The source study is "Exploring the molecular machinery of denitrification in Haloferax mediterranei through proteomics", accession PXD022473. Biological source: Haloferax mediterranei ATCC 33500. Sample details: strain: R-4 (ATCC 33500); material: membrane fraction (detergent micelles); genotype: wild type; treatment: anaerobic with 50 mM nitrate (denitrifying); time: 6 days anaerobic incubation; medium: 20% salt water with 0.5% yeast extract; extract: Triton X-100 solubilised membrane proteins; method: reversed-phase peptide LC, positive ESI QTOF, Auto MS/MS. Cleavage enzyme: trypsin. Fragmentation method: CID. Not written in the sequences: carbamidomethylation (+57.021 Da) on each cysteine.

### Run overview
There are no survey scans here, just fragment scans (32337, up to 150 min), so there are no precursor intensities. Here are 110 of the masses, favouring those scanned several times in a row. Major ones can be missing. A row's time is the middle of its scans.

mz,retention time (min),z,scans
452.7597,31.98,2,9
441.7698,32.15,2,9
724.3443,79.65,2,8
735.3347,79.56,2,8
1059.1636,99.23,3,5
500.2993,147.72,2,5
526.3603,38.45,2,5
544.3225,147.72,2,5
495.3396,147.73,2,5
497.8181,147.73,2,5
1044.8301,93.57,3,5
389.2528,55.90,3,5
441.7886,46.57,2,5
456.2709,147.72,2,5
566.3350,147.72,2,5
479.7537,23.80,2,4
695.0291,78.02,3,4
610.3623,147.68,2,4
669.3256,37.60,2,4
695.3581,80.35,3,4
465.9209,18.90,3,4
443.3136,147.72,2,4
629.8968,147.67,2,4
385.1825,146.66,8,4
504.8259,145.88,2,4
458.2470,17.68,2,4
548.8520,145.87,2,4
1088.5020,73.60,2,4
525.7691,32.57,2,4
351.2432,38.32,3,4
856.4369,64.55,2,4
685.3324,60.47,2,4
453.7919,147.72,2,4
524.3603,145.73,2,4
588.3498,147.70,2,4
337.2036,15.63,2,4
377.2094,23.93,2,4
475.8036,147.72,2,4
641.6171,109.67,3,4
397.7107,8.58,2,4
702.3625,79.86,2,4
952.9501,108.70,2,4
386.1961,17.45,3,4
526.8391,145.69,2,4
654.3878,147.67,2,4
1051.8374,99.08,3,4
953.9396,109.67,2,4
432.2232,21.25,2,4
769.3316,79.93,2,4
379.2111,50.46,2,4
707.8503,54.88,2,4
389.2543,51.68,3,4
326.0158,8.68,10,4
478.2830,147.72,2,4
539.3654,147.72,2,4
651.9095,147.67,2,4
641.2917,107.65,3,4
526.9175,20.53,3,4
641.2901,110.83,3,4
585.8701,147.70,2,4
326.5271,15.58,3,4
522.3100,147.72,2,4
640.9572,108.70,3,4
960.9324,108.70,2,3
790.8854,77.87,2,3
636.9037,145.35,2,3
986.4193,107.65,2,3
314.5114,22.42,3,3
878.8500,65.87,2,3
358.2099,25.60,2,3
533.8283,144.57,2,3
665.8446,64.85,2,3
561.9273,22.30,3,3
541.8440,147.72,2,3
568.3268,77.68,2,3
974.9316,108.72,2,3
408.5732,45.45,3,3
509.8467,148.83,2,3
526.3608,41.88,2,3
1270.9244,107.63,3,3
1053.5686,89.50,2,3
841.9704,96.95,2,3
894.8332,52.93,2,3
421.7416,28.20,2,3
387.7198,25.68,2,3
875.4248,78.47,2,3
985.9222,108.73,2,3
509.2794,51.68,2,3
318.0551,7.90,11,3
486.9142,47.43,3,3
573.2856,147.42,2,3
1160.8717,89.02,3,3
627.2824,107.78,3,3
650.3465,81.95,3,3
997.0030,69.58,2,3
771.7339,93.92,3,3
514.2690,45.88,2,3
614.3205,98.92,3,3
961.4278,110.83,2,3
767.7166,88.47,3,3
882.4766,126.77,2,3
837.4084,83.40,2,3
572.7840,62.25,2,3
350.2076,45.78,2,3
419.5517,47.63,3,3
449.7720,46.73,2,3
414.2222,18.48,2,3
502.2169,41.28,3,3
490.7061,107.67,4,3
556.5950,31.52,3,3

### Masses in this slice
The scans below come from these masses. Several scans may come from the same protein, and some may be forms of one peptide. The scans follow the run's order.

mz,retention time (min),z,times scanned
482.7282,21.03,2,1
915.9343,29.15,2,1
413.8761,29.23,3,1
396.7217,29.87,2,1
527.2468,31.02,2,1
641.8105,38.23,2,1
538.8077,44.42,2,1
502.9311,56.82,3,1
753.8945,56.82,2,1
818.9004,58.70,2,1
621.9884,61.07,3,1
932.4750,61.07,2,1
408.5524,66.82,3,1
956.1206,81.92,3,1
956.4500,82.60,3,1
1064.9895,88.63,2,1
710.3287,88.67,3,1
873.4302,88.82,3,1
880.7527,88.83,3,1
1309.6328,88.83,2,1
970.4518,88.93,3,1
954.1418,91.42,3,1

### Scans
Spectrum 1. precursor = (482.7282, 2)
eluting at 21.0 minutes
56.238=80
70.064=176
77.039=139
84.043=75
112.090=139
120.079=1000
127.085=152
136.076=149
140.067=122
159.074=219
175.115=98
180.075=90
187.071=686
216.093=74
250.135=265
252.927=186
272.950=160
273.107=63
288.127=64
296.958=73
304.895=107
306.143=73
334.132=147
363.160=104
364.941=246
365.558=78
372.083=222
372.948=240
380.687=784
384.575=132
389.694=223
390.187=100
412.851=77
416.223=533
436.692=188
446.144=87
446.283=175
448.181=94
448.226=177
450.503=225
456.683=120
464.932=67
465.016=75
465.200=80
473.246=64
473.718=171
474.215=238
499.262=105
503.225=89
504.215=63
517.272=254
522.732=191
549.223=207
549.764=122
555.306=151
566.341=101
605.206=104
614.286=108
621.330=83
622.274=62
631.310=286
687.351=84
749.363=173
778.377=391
Fragment assignments: 175.115 (y1 +R), 416.223 (y4 +PSG), 517.272 (y5 +T), 631.310 (y6 +N), 778.377 (y7 +F), 389.694 (y7(2+)), 187.071 (b2 +GE), 334.132 (b3 +F), 448.181 (b4 +N), 549.223 (b5 +T), 499.262 (y5-H2O), 250.135 (y5-H2O(2+)), 614.286 (y6-NH3), 380.687 (y7-H2O(2+)), 159.074 (a2), 306.143 (a3), 473.718 (precursor-H2O(2+)), 474.215 (precursor-NH3(2+)), 70.064 (P immonium), 84.043 (E-H2O immonium), 120.079 (F immonium)
Leading candidate: GEFNTPSGR, high
Source protein: Dimethylsulfoxide reductase (dmsA, I3R6N8)

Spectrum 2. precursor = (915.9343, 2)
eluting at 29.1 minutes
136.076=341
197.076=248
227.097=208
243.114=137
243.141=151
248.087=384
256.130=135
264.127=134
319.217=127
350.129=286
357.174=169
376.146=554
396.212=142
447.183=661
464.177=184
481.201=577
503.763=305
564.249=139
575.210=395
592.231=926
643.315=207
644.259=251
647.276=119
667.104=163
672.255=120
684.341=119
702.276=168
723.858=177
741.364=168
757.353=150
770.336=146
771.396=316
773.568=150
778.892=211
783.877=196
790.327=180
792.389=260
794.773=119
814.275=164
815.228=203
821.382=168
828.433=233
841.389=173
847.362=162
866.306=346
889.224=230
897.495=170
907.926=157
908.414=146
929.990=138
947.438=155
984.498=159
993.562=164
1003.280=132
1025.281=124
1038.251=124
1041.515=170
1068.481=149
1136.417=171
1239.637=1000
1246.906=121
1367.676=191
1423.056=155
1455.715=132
Fragment assignments: 248.087 (y3 +GGD), 376.146 (y5 +GA), 447.183 (y6 +A), 643.315 (y8 +PV), 771.396 (y9 +K), 984.498 (y11 +VN), 1041.515 (y12 +G), 1239.637 (y14 +PT), 1367.676 (y15 +Q), 684.341 (y15(2+)), 741.364 (y16(2+) +N), 350.129 (b3 +YAD), 464.177 (b4 +N), 592.231 (b5 +Q), 790.327 (b7 +PT), 847.362 (b8 +G), 1455.715 (b14), 792.389 (b16(2+) +GA), 575.210 (b5-NH3), 672.255 (b6-NH3), 783.877 (b16-NH3(2+)), 243.141 (int NK), 256.130 (int PTG), 136.076 (Y immonium)
Leading candidate: YADNQPTGVNKPVAGAGGD, high
Source protein: Dimethylsulfoxide reductase (dmsA, I3R6N8)

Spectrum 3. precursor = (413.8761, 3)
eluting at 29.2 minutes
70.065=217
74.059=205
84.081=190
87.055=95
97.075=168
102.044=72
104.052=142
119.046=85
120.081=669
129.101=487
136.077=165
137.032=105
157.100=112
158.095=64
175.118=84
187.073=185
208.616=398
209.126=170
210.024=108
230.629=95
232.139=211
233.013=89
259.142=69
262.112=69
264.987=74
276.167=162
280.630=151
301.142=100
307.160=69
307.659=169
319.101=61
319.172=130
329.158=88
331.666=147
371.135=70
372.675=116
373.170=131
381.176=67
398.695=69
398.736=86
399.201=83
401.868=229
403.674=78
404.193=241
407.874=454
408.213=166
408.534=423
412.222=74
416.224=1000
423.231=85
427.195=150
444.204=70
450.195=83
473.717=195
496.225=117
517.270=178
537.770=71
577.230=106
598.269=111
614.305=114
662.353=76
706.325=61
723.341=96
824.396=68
Compared with scan 1, this peptide measures about 275.16 Da heavier. Shared peaks include that scan's y1, y4 and y5. Moved by the same mass: scan 1's b4 to 723.341 (b6 here), b5 to 824.396 (b7 here).
Fragment assignments: 175.118 (y1 +R), 232.139 (y2 +G), 319.172 (y3 +S), 416.224 (y4 +P), 208.616 (y4(2+)), 517.270 (y5 +T), 259.142 (y5(2+)), 276.167 (b2 +FK), 723.341 (b6), 824.396 (b7 +T), 158.095 (y1-NH3), 399.201 (y4-NH3), 307.160 (y6-H2O(2+)), 381.176 (y7-NH3(2+)), 473.717 (y9-H2O(2+)), 537.770 (y10-H2O(2+)), 706.325 (b6-NH3), 404.193 (b7-NH3(2+)), 496.225 (b9-NH3(2+)), 407.874 (precursor-H2O(3+)), 70.065 (P immonium), 74.059 (T immonium), 84.081 (K-NH3 immonium), 87.055 (N immonium), 120.081 (F immonium)
Leading candidate: FKGEFNTPSGR, high
Source protein: Dimethylsulfoxide reductase (dmsA, I3R6N8)

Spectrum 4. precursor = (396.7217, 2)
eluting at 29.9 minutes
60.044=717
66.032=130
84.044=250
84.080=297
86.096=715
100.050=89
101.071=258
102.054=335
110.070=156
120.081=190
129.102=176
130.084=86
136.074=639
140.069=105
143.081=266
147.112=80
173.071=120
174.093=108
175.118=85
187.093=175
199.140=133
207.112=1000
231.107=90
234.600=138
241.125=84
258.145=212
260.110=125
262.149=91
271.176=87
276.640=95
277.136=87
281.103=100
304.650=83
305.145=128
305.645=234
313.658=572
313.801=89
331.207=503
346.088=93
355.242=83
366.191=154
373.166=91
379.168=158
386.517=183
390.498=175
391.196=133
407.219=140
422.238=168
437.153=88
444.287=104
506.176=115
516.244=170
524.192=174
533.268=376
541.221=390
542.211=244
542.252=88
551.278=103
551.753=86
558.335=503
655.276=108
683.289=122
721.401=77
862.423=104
Fragment assignments: 175.118 (y1 +R), 331.207 (y3 +VG), 444.287 (y4 +L), 558.335 (y6 +GG), 721.401 (y7 +Y), 207.112 (a2), 391.196 (int YGGL), 86.096 (L/I immonium), 136.074 (Y immonium)
Leading candidate: AYGGLVGR, fairly high
Source protein: CDP-alcohol phosphatidyltransferase family protein (pgsA, I3R4B3)

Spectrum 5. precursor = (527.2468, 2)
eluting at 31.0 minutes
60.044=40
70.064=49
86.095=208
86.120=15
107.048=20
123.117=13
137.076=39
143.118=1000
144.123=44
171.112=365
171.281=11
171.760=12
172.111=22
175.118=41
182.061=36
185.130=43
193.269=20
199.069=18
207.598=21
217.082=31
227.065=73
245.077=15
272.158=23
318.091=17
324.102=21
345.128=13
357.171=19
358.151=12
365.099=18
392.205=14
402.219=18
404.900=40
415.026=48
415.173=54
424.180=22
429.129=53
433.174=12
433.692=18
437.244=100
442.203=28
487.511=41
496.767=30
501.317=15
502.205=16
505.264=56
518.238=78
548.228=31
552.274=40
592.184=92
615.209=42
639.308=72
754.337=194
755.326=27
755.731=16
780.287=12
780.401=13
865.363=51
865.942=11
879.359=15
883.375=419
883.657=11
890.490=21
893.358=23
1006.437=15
Fragment assignments: 175.118 (y1 +R), 437.244 (y3 +YV), 552.274 (y4 +D), 639.308 (y5 +S), 754.337 (y6 +D), 883.375 (y7 +E), 171.112 (b2 +GI), 415.173 (b4 +ED), 502.205 (b5 +S), 780.287 (b7 +DY), 879.359 (b8 +V), 865.363 (y7-H2O), 143.118 (a2), 272.158 (a3), 518.238 (precursor-H2O(2+)), 217.082 (int ED-CO), 227.065 (int ED-H2O), 245.077 (int ED), 318.091 (int DSD), 60.044 (S immonium), 86.095 (L/I immonium)
Leading candidate: GIEDSDYVR, high
Source protein: Dimethylsulfoxide reductase (dmsA, I3R6N8)

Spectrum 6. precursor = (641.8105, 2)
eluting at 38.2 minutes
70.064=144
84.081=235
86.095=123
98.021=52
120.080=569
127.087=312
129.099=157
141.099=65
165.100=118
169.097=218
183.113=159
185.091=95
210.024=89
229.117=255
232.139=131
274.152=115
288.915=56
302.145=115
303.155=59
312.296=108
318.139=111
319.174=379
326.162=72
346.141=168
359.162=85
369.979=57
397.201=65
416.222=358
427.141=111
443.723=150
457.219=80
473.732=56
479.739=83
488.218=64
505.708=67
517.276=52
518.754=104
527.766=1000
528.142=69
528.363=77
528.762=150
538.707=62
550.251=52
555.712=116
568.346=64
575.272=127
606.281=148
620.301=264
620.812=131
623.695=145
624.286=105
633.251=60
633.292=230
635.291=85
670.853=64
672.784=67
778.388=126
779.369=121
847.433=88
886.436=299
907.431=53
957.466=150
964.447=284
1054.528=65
Fragment assignments: 232.139 (y2 +GR), 416.222 (y4 +PS), 517.276 (y5 +T), 778.388 (y7 +FN), 907.431 (y8 +E), 319.174 (b2 +FK(carb)), 964.447 (b8), 302.145 (b2-NH3), 488.218 (b4-NH3), 635.291 (b5-NH3), 318.139 (b5-NH3(2+)), 473.732 (b8-H2O(2+)), 633.292 (precursor-NH3(2+)), 70.064 (P immonium), 120.080 (F immonium)
Leading candidate: FK(carb)GEFNTPSGR, low; or (carb)-FKGEFNTPSGR, low
The site of the modification is ambiguous.
Source protein: Dimethylsulfoxide reductase (dmsA, I3R6N8)

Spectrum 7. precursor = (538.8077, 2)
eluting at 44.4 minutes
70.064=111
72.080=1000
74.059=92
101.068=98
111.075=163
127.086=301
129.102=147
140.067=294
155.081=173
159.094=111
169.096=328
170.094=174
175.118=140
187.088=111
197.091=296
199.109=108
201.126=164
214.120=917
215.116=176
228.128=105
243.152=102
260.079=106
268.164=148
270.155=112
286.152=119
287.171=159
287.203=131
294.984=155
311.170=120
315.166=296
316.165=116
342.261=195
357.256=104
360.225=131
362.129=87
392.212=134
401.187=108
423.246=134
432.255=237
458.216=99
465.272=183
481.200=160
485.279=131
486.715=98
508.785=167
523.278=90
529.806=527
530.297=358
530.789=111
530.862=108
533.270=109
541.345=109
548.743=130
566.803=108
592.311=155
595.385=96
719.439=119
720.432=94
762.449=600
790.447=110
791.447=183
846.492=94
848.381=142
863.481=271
Fragment assignments: -
Leading candidate: no reliable match

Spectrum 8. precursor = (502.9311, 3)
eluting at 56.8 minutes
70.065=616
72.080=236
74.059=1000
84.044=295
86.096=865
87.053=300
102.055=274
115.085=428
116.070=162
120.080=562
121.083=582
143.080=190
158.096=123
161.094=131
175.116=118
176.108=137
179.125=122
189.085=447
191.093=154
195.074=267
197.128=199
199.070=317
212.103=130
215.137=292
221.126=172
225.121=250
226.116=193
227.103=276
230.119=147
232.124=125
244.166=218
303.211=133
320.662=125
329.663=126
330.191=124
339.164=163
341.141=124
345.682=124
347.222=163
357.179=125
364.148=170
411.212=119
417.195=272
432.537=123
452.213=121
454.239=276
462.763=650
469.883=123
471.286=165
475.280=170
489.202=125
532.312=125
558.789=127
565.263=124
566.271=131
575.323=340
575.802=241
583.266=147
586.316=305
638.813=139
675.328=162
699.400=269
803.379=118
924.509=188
Fragment assignments: 74.059 (y1(2+) +K), 244.166 (y2 +P), 471.286 (y4 +IN), 586.316 (y5 +D), 699.400 (y6 +L), 924.509 (y8 +PQ), 462.763 (y8(2+)), 575.802 (y10(2+) +PE), 357.179 (b3 +EIN), 583.266 (b5 +PE), 454.239 (y8-NH3(2+)), 225.121 (b2-H2O), 339.164 (b3-H2O), 565.263 (b5-H2O), 102.055 (a1), 215.137 (a2), 212.103 (int NP), 226.116 (int PQ), 227.103 (int PE), 341.141 (int NPE), 452.213 (int PEPQ), 70.065 (P immonium), 84.044 (E-H2O immonium), 86.096 (L/I immonium)
Leading candidate: EINPEPQLDINPK, high
Source protein: Dimethylsulfoxide reductase (dmsA, I3R6N8)

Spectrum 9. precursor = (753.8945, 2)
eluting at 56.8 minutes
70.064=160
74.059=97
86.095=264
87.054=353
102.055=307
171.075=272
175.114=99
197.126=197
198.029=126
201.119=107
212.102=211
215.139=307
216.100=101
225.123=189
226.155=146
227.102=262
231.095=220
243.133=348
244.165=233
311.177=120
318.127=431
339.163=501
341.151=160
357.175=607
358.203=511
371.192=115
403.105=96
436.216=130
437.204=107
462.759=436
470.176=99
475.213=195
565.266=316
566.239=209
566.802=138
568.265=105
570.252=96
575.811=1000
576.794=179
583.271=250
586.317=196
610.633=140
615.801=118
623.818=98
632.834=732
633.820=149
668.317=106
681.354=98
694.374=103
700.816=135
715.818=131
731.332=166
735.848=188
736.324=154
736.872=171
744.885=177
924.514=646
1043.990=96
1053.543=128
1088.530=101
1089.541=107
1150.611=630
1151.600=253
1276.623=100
The same neutral mass as scan 8, at another charge and at about the same time. Shared peaks include scan 8's b3, b5, y2, y5, y8, y8(2+) and y10(2+).
Fragment assignments: 244.165 (y2 +PK), 358.203 (y3 +N), 586.317 (y5 +DI), 924.514 (y8 +PQL), 462.759 (y8(2+)), 1053.543 (y9 +E), 1150.611 (y10 +P), 575.811 (y10(2+)), 632.834 (y11(2+) +N), 243.133 (b2 +EI), 357.175 (b3 +N), 583.271 (b5 +PE), 226.155 (y2-H2O), 566.802 (y10-H2O(2+)), 623.818 (y11-H2O(2+)), 225.123 (b2-H2O), 339.163 (b3-H2O), 436.216 (b4-H2O), 437.204 (b4-NH3), 565.266 (b5-H2O), 566.239 (b5-NH3), 102.055 (a1), 215.139 (a2), 744.885 (precursor-H2O(2+)), 212.102 (int NP), 227.102 (int PE), 681.354 (int PQLDIN), 70.064 (P immonium), 86.095 (L/I immonium), 87.054 (N immonium)
Leading candidate: EINPEPQLDINPK, high
Source protein: Dimethylsulfoxide reductase (dmsA, I3R6N8)

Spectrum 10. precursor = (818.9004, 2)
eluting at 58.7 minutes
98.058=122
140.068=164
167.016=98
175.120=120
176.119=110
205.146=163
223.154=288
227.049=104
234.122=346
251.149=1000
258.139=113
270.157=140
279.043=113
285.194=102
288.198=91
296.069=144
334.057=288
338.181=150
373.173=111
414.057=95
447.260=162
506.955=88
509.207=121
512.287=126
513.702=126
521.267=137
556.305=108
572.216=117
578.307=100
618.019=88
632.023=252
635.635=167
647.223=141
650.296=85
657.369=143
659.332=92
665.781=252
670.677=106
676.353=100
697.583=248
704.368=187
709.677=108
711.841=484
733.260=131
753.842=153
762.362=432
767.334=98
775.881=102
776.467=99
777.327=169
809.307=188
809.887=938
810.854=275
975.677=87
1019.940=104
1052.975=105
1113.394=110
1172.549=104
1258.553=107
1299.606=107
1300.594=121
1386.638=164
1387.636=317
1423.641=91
Fragment assignments: 175.120 (y1 +R), 1299.606 (y9), 1386.638 (y10 +S), 251.149 (b2 +IH), 338.181 (b3 +S), 753.842 (y11-NH3(2+)), 223.154 (a2), 809.887 (precursor-H2O(2+))
Leading candidate: IHSQYEYQNWLR, fairly high
Source protein: Dimethylsulfoxide reductase (dmsA, I3R6N8)

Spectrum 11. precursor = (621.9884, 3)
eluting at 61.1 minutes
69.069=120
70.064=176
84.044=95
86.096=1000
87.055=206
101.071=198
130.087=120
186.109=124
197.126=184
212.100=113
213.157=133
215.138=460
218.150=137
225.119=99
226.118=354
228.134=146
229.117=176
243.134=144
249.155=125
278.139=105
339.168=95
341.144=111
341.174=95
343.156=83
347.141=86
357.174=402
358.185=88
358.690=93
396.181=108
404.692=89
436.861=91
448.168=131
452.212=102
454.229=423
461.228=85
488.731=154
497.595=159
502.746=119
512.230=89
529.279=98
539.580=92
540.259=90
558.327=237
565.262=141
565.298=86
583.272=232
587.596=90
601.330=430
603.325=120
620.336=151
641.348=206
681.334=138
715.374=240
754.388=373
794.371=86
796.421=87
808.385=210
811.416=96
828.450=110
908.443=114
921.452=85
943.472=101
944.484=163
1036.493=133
Against scan 9, the neutral mass is about 357.17 Da heavier. Recurring here: scan 9's b2, b3 and b5. Moved by the same mass, divided by the ion's charge: that scan's y2 to 601.330 (y5 here), y3 to 715.374 (y6 here), y5 to 943.472 (y8 here), y8(2+) to 641.348 (y11(2+) here), y10(2+) to 754.388 (y13(2+) here).
Fragment assignments: 218.150 (y2 +AK), 601.330 (y5 +PK(carb)D), 715.374 (y6 +N), 358.185 (y6(2+)), 828.450 (y7 +I), 943.472 (y8 +D), 641.348 (y11(2+) +PQL), 754.388 (y13(2+) +PE), 811.416 (y14(2+) +N), 243.134 (b2 +EI), 357.174 (b3 +N), 454.229 (b4 +P), 583.272 (b5 +E), 808.385 (b7 +PQ), 1036.493 (b9 +LD), 130.087 (y1-NH3), 225.119 (b2-H2O), 339.168 (b3-H2O), 565.262 (b5-H2O), 215.138 (a2), 226.118 (int PQ), 228.134 (int IN), 229.117 (int LD), 341.144 (int NPE), 452.212 (int PEPQ), 565.298 (int PEPQL), 70.064 (P immonium), 84.044 (E-H2O immonium), 86.096 (L/I immonium), 87.055 (N immonium), 101.071 (Q immonium)
Leading candidate: EINPEPQLDINPK(carb)DAK, fairly high
Source protein: Dimethylsulfoxide reductase (dmsA, I3R6N8)

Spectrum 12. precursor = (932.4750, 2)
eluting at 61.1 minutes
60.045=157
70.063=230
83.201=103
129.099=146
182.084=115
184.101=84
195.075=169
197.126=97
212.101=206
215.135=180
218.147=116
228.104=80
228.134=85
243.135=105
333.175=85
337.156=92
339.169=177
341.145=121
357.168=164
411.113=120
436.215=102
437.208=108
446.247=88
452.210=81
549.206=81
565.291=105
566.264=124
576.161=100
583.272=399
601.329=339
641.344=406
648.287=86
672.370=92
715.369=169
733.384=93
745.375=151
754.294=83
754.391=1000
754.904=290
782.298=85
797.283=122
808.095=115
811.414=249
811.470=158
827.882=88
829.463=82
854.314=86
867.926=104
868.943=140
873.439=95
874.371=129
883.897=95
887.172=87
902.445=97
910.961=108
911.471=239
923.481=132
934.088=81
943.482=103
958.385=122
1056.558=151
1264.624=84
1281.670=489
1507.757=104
Same neutral mass as scan 11, in a different charge state and at about the same time. The peaks in common include that scan's b5, y2, y5, y6, y8, y11(2+), y13(2+) and y14(2+).
Fragment assignments: 218.147 (y2 +AK), 333.175 (y3 +D), 601.329 (y5 +PK(carb)), 715.369 (y6 +N), 943.482 (y8 +DI), 1056.558 (y9 +L), 1281.670 (y11 +PQ), 641.344 (y11(2+)), 1507.757 (y13 +PE), 754.391 (y13(2+)), 811.414 (y14(2+) +N), 243.135 (b2 +EI), 583.272 (b5 +NPE), 745.375 (y13-H2O(2+)), 339.169 (b3-H2O), 436.215 (b4-H2O), 437.208 (b4-NH3), 923.481 (precursor-H2O(2+)), 212.101 (int NP), 228.134 (int IN), 341.145 (int NPE), 452.210 (int PEPQ), 70.063 (P immonium)
Leading candidate: EINPEPQLDINPK(carb)DAK, fairly high
Source protein: Dimethylsulfoxide reductase (dmsA, I3R6N8)

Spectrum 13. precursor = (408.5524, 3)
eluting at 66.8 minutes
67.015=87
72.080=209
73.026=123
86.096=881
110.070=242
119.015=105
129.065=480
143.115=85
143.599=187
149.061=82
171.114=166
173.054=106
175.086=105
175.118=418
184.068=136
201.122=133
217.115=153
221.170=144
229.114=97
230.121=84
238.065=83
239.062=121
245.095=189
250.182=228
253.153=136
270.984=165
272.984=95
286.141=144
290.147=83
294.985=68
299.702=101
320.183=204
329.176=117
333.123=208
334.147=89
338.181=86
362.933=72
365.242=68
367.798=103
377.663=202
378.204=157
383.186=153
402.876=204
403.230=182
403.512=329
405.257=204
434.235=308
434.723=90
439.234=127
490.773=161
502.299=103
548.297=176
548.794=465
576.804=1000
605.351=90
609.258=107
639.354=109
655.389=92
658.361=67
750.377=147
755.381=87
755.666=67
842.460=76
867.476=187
Fragment assignments: 175.118 (y1 +R), 290.147 (y2 +D), 403.230 (y3 +L), 502.299 (y4 +V), 639.354 (y5 +H), 320.183 (y5(2+)), 867.476 (y7 +LD), 434.235 (y7(2+)), 490.773 (y8(2+) +L), 548.297 (y9(2+) +D), 576.804 (y10(2+) +G), 129.065 (b2 +AG), 402.876 (precursor-NH3(3+)), 173.054 (int GD), 286.141 (int GDL), 72.080 (V immonium), 86.096 (L/I immonium), 110.070 (H immonium)
Leading candidate: AGDLLDHVLDR, high
Source protein: CDP-alcohol phosphatidyltransferase family protein (pgsA, I3R4B3)

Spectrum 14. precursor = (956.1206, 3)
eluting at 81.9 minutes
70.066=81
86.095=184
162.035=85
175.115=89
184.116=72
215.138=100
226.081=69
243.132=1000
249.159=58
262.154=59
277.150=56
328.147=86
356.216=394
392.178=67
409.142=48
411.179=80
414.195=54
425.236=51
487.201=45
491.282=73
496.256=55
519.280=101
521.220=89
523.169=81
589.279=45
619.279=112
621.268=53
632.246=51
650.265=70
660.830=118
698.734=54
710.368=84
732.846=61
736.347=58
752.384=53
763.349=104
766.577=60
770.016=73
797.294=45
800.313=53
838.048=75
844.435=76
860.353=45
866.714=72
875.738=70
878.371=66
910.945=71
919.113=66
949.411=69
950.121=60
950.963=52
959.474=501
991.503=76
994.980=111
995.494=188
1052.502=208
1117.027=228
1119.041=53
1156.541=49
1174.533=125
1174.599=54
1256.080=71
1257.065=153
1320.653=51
Fragment assignments: 262.154 (y2 +SR), 619.279 (y5 +PME), 844.435 (y7 +PK), 991.503 (y8 +F), 496.256 (y8(2+)), 1320.653 (y11 +SLE), 660.830 (y11(2+)), 710.368 (y12(2+) +V), 910.945 (y16(2+)), 959.474 (y17(2+) +P), 994.980 (y18(2+) +A), 1052.502 (y19(2+) +D), 1117.027 (y20(2+) +E), 1174.533 (y21(2+) +D), 1256.080 (y22(2+) +Y), 243.132 (b2 +LE), 356.216 (b3 +I), 519.280 (b4 +Y), 763.349 (b6 +DE), 878.371 (b7 +D), 949.411 (b8 +A), 950.963 (y17-NH3(2+)), 860.353 (b7-H2O), 215.138 (a2), 491.282 (a4), 950.121 (precursor-H2O(3+)), 392.178 (int IYD), 521.220 (int EIYD), 523.169 (int YDED), 70.066 (P immonium), 86.095 (L/I immonium)
Leading candidate: LEIYDEDAPTENGVSLEFPKPMESR, high
Source protein: Dimethylsulfoxide reductase (dmsA, I3R6N8)

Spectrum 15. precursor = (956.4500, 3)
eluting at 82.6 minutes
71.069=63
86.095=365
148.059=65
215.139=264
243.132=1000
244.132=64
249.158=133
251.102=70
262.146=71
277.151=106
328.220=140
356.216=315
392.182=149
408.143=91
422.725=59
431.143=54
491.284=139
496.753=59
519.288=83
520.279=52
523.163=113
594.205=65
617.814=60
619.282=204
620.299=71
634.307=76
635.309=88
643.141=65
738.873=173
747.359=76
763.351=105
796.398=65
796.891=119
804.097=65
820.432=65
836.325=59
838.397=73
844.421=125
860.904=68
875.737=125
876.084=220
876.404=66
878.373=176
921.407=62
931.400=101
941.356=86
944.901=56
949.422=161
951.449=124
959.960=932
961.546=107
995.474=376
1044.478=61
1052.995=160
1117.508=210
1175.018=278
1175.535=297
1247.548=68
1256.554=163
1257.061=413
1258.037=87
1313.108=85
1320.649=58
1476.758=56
Relative to scan 14, the neutral mass is about 0.99 Da heavier. The peaks in common include scan 14's b4, b6, b7, b8, y2, y5, y7 and y11. Shifted by that mass, divided by the ion's charge: that scan's y17(2+) to 959.960, y18(2+) to 995.474, y19(2+) to 1052.995, y20(2+) to 1117.508, y21(2+) to 1175.018.
Fragment assignments: 262.146 (y2 +SR), 619.282 (y5 +PME), 844.421 (y7 +PK), 422.725 (y7(2+)), 1320.649 (y11), 1476.758 (y13 +GV), 738.873 (y13(2+)), 796.398 (y14(2+) +N(deam)), 860.904 (y15(2+) +E), 959.960 (y17(2+) +PT), 995.474 (y18(2+) +A), 1052.995 (y19(2+) +D), 1117.508 (y20(2+) +E), 1175.018 (y21(2+) +D), 1256.554 (y22(2+) +Y), 1313.108 (y23(2+) +I), 875.737 (y23(3+)), 243.132 (b2 +LE), 356.216 (b3 +I), 519.288 (b4 +Y), 634.307 (b5 +D), 763.351 (b6 +E), 878.373 (b7 +D), 949.422 (b8 +A), 951.449 (y17-NH3(2+)), 1044.478 (y19-NH3(2+)), 1247.548 (y22-H2O(2+)), 931.400 (b8-H2O), 215.139 (a2), 328.220 (a3), 491.284 (a4), 249.158 (int IY-CO), 277.151 (int IY), 392.182 (int IYD), 523.163 (int YDED), 86.095 (L/I immonium), 1257.061 (y22(2+) 13C)
Leading candidate: LEIYDEDAPTEN(deam)GVSLEFPKPMESR, high
Source protein: Dimethylsulfoxide reductase (dmsA, I3R6N8)

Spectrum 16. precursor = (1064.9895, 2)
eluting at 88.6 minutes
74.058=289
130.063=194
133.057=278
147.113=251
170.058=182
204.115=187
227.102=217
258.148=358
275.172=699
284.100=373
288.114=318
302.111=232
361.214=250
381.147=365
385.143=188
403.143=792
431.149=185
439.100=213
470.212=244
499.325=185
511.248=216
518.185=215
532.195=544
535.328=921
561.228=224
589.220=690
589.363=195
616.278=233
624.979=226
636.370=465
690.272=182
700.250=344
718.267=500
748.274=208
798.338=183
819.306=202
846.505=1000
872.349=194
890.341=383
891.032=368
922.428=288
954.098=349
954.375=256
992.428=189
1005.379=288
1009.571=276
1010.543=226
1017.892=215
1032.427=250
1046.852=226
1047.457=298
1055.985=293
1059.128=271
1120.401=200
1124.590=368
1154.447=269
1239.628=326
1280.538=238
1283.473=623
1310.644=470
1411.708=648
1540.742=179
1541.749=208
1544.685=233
Fragment assignments: 147.113 (y1 +K), 275.172 (y2 +Q), 535.328 (y4 +FI), 636.370 (y5 +T), 846.505 (y7 +PL), 1009.571 (y8 +Y), 1124.590 (y9 +D), 1239.628 (y10 +D), 1310.644 (y11 +A), 1411.708 (y12 +T), 1540.742 (y13 +E), 288.114 (b3 +TAD), 403.143 (b4 +D), 589.220 (b5 +W), 718.267 (b6 +E), 819.306 (b7 +T), 890.341 (b8 +A), 1005.379 (b9 +D), 1120.401 (b10 +D), 1283.473 (b11 +Y), 258.148 (y2-NH3), 385.143 (b4-H2O), 700.250 (b6-H2O), 872.349 (b8-H2O), 561.228 (a5), 690.272 (a6), 1055.985 (precursor-H2O(2+)), 302.111 (int DW), 1541.749 (y13 13C)
Leading candidate: TADDWETADDYPLTFIQK, high
Source protein: Dimethylsulfoxide reductase (dmsA, I3R6N8)

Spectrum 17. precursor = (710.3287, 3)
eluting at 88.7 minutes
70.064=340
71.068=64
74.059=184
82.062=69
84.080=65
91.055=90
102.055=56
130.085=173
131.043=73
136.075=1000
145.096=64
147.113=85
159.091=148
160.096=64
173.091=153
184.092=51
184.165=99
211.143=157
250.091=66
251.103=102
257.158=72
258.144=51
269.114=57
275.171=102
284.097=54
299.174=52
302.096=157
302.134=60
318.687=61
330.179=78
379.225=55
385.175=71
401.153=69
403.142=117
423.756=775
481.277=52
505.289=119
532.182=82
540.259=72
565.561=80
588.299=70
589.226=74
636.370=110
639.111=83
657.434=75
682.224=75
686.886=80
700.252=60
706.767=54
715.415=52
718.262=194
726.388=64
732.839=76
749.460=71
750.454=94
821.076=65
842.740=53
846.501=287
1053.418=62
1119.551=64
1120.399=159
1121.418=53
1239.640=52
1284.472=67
Same neutral mass as scan 16, in a different charge state and at about the same time. The peaks in common include that scan's b5, b6, b10, y1, y2, y5, y7 and y10.
Fragment assignments: 147.113 (y1 +K), 74.059 (y1(2+)), 275.171 (y2 +Q), 636.370 (y5 +TFI), 318.687 (y5(2+)), 749.460 (y6 +L), 846.501 (y7 +P), 423.756 (y7(2+)), 505.289 (y8(2+) +Y), 1239.640 (y10 +DD), 173.091 (b2 +TA), 403.142 (b4 +DD), 589.226 (b5 +W), 718.262 (b6 +E), 1120.399 (b10), 130.085 (y1-NH3), 257.158 (y2-H2O), 258.144 (y2-NH3), 700.252 (b6-H2O), 145.096 (a2), 211.143 (int PL), 302.096 (int ADD), 302.134 (int ETA), 70.064 (P immonium), 84.080 (K-NH3 immonium), 102.055 (E immonium), 136.075 (Y immonium), 159.091 (W immonium), 71.068 (P immonium 13C)
Leading candidate: TADDWETADDYPLTFIQK, high
Source protein: Dimethylsulfoxide reductase (dmsA, I3R6N8)

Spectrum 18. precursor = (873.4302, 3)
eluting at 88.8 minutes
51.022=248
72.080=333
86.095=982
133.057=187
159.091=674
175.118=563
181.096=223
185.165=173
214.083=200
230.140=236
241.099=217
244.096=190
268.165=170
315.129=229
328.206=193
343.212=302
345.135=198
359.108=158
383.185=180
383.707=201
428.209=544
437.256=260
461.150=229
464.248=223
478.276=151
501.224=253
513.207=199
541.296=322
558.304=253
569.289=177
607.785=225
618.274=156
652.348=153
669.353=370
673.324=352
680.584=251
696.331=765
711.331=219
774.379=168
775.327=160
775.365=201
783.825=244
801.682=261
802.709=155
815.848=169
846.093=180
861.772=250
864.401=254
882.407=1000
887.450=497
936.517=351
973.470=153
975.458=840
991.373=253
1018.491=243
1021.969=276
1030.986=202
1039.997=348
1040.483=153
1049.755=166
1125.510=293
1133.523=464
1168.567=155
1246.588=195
Fragment assignments: 175.118 (y1 +R), 437.256 (y3 +YV), 696.331 (y6 +GSD), 882.407 (y7 +W), 1125.510 (y9 +GW), 975.458 (y17(2+)), 428.209 (b4), 541.296 (b5 +I), 669.353 (b6 +Q), 936.517 (b9 +PGL), 864.401 (y7-H2O), 618.274 (y10-H2O(2+)), 783.825 (y13-NH3(2+)), 1030.986 (y18-NH3(2+)), 268.165 (int PGL), 315.129 (int NEA), 72.080 (V immonium), 86.095 (L/I immonium), 159.091 (W immonium)
Leading candidate: LNEAIQPGLVNTDQGWWGSDYVR, fairly high
Source protein: Dimethylsulfoxide reductase (dmsA, I3R6N8)
Another precursor seems to contribute: GGGSELLDMLTDTNPAR, 2+, precursor 873.92. Ions: 673.324 (y6), 887.450 (y8), 1018.491 (y9), 1133.523 (y10)

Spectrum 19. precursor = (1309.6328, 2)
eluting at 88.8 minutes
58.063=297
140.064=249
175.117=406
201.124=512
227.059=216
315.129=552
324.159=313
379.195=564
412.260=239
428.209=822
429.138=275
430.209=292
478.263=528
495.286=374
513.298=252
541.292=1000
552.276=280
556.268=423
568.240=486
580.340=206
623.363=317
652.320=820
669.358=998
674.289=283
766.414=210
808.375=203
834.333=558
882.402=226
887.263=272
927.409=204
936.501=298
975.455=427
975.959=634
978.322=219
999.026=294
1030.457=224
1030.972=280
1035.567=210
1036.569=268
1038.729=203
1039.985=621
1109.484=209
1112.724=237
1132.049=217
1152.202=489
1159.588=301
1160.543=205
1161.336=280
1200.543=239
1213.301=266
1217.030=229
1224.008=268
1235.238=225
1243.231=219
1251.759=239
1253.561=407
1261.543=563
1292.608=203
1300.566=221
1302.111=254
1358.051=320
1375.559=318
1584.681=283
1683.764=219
The same neutral mass as scan 18, at another charge and at about the same time. Recurring here: scan 18's b4, b5, b6, b9, y1, y7 and y17(2+).
Fragment assignments: 175.117 (y1 +R), 552.276 (y4 +DYV), 882.402 (y7 +WGS), 1253.561 (y10 +QGW), 975.455 (y17(2+)), 428.209 (b4), 541.292 (b5 +I), 669.358 (b6 +Q), 766.414 (b7 +P), 936.501 (b9 +GL), 1035.567 (b10 +V), 1030.457 (y18-H2O(2+)), 1030.972 (y18-NH3(2+)), 652.320 (b6-NH3), 513.298 (a5), 315.129 (int NEA), 975.959 (y17(2+) 13C), 1036.569 (b10 13C)
Leading candidate: LNEAIQPGLVNTDQGWWGSDYVR, fairly high
Source protein: Dimethylsulfoxide reductase (dmsA, I3R6N8)

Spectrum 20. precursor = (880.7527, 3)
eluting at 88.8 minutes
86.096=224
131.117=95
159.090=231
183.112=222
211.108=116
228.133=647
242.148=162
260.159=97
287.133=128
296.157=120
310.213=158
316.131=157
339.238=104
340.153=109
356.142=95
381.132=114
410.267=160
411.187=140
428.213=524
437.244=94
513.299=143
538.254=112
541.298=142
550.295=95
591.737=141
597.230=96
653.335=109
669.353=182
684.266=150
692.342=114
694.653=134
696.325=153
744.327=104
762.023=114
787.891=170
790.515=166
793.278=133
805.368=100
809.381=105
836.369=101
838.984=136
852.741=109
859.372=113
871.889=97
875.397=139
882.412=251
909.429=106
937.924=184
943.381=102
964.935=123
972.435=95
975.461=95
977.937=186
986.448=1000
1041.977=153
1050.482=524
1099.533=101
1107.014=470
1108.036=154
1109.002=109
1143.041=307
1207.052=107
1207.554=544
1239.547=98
Fragment assignments: 437.244 (y3 +YVR), 696.325 (y6 +GSD), 882.412 (y7 +W), 909.429 (y15(2+)), 937.924 (y16(2+) +G), 986.448 (y17(2+) +P), 1050.482 (y18(2+) +Q), 1107.014 (y19(2+) +I), 762.023 (y20(3+) +A), 1207.052 (y21(2+) +E), 228.133 (b2 +LN), 428.213 (b4 +EA), 541.298 (b5 +I), 669.353 (b6 +Q), 977.937 (y17-NH3(2+)), 1041.977 (y18-NH3(2+)), 211.108 (b2-NH3), 340.153 (b3-NH3), 411.187 (b4-NH3), 513.299 (a5), 242.148 (int IQ), 86.096 (L/I immonium), 159.090 (W immonium)
Leading candidate: LNEAIQPGLVNTDQGWWGSDYVR, carrying a sodium ion in place of a proton (+21.982 Da) at an undetermined site, low
Source protein: Dimethylsulfoxide reductase (dmsA, I3R6N8), if the peptide is right

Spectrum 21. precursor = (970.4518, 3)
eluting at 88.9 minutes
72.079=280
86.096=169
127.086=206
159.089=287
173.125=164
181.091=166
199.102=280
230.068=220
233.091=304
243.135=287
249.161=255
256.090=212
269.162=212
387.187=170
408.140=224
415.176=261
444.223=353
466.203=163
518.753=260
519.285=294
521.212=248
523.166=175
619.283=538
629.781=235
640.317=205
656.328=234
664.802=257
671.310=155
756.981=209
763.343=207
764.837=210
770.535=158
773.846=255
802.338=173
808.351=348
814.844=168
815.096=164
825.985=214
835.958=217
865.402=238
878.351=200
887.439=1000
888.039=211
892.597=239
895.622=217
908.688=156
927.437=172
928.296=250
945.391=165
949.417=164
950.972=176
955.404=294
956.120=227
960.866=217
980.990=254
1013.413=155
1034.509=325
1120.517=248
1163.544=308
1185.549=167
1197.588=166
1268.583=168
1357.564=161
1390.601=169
Fragment assignments: 619.283 (y5), 887.439 (y7 +PK(carb)), 444.223 (y7(2+)), 1034.509 (y8 +F), 1163.544 (y9 +E), 980.990 (y17(2+)), 243.135 (b2 +LE), 519.285 (b4 +IY), 763.343 (b6 +DE), 949.417 (b8 +DA), 1390.601 (b12), 387.187 (y6-NH3(2+)), 1268.583 (y22-H2O(2+)), 1185.549 (b21-H2O(2+)), 408.140 (int YDE), 523.166 (int YDED), 72.079 (V immonium), 86.096 (L/I immonium)
Leading candidate: LEIYDEDAPTENGVSLEFPK(carb)PMESR, low
Source protein: Dimethylsulfoxide reductase (dmsA, I3R6N8), if the peptide is right

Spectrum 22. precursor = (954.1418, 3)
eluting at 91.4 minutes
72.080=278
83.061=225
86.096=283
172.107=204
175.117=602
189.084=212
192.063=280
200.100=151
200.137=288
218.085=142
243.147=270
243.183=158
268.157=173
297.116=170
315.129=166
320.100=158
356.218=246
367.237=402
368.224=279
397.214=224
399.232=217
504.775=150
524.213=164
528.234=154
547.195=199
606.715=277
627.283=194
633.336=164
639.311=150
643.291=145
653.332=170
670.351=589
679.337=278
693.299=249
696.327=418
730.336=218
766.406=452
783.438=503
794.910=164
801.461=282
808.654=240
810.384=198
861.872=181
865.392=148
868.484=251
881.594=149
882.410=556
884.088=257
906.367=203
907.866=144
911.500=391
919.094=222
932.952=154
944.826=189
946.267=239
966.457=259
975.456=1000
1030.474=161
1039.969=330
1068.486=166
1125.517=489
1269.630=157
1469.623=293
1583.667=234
Compared with scan 18, the neutral mass is about 242.13 Da heavier. Recurring here: scan 18's y1, y6, y7, y9 and y17(2+). Moved by the same mass: that scan's b4 to 670.351 (b6 here), b5 to 783.438 (b7 here), b6 to 911.500 (b8 here).
Fragment assignments: 175.117 (y1 +R), 639.311 (y5), 696.327 (y6 +G), 882.410 (y7 +W), 1068.486 (y8 +W), 1125.517 (y9 +G), 627.283 (y10(2+) +Q), 1469.623 (y12 +TD), 1583.667 (y13 +N), 975.456 (y17(2+)), 243.147 (b2 +(carb)-AK), 670.351 (b6), 783.438 (b7 +I), 911.500 (b8 +Q), 504.775 (b9(2+) +P), 865.392 (y7-NH3), 966.457 (y17-H2O(2+)), 1030.474 (y18-H2O(2+)), 653.332 (b6-NH3), 766.406 (b7-NH3), 297.116 (int NEA-H2O), 315.129 (int NEA), 72.080 (V immonium), 86.096 (L/I immonium)
Leading candidate: (carb)-AKLNEAIQPGLVNTDQGWWGSDYVR, medium; or AK(carb)LNEAIQPGLVNTDQGWWGSDYVR, very low
The site of the modification is ambiguous.
Source protein: Dimethylsulfoxide reductase (dmsA, I3R6N8)

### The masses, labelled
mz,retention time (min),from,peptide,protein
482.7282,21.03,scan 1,GEFNTPSGR,dmsA
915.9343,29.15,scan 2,YADNQPTGVNKPVAGAGGD,dmsA
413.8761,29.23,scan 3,FKGEFNTPSGR,dmsA
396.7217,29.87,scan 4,AYGGLVGR,pgsA
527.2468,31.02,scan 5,GIEDSDYVR,dmsA
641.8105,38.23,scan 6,FK(carb)GEFNTPSGR (site uncertain),dmsA
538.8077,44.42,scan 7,unassigned,-
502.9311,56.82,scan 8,EINPEPQLDINPK,dmsA
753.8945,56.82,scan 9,EINPEPQLDINPK,dmsA
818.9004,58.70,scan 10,IHSQYEYQNWLR,dmsA
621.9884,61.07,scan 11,EINPEPQLDINPK(carb)DAK,dmsA
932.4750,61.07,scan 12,EINPEPQLDINPK(carb)DAK,dmsA
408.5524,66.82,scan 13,AGDLLDHVLDR,pgsA
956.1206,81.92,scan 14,LEIYDEDAPTENGVSLEFPKPMESR,dmsA
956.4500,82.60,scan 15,LEIYDEDAPTEN(deam)GVSLEFPKPMESR,dmsA
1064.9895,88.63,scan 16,TADDWETADDYPLTFIQK,dmsA
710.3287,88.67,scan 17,TADDWETADDYPLTFIQK,dmsA
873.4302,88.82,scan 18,LNEAIQPGLVNTDQGWWGSDYVR,dmsA
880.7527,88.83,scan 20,"LNEAIQPGLVNTDQGWWGSDYVR, carrying a sodium ion in place of a proton (+21.982 Da) at an undetermined site (only a guess)","dmsA, if the peptide is right"
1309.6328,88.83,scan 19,LNEAIQPGLVNTDQGWWGSDYVR,dmsA
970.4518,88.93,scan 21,LEIYDEDAPTENGVSLEFPK(carb)PMESR (only a guess),"dmsA, if the peptide is right"
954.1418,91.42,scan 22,(carb)-AKLNEAIQPGLVNTDQGWWGSDYVR (site uncertain),dmsA

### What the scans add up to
- Scans 1, 2, 3, 5, 6, 8, 9, 10, 11, 12, 14, 15, 16, 17, 18, 19 and 22: 11 peptides of Dimethylsulfoxide reductase (dmsA, I3R6N8). These scans cover residues 641-694, 700-727, 730-738, 750-774 and 813-831 of its 831 residues. Scans 20 and 21 may belong here too.
- Scans 4 and 13: 2 peptides of CDP-alcohol phosphatidyltransferase family protein (pgsA, I3R4B3). These scans cover residues 84-94 and 139-146 of its 200 residues.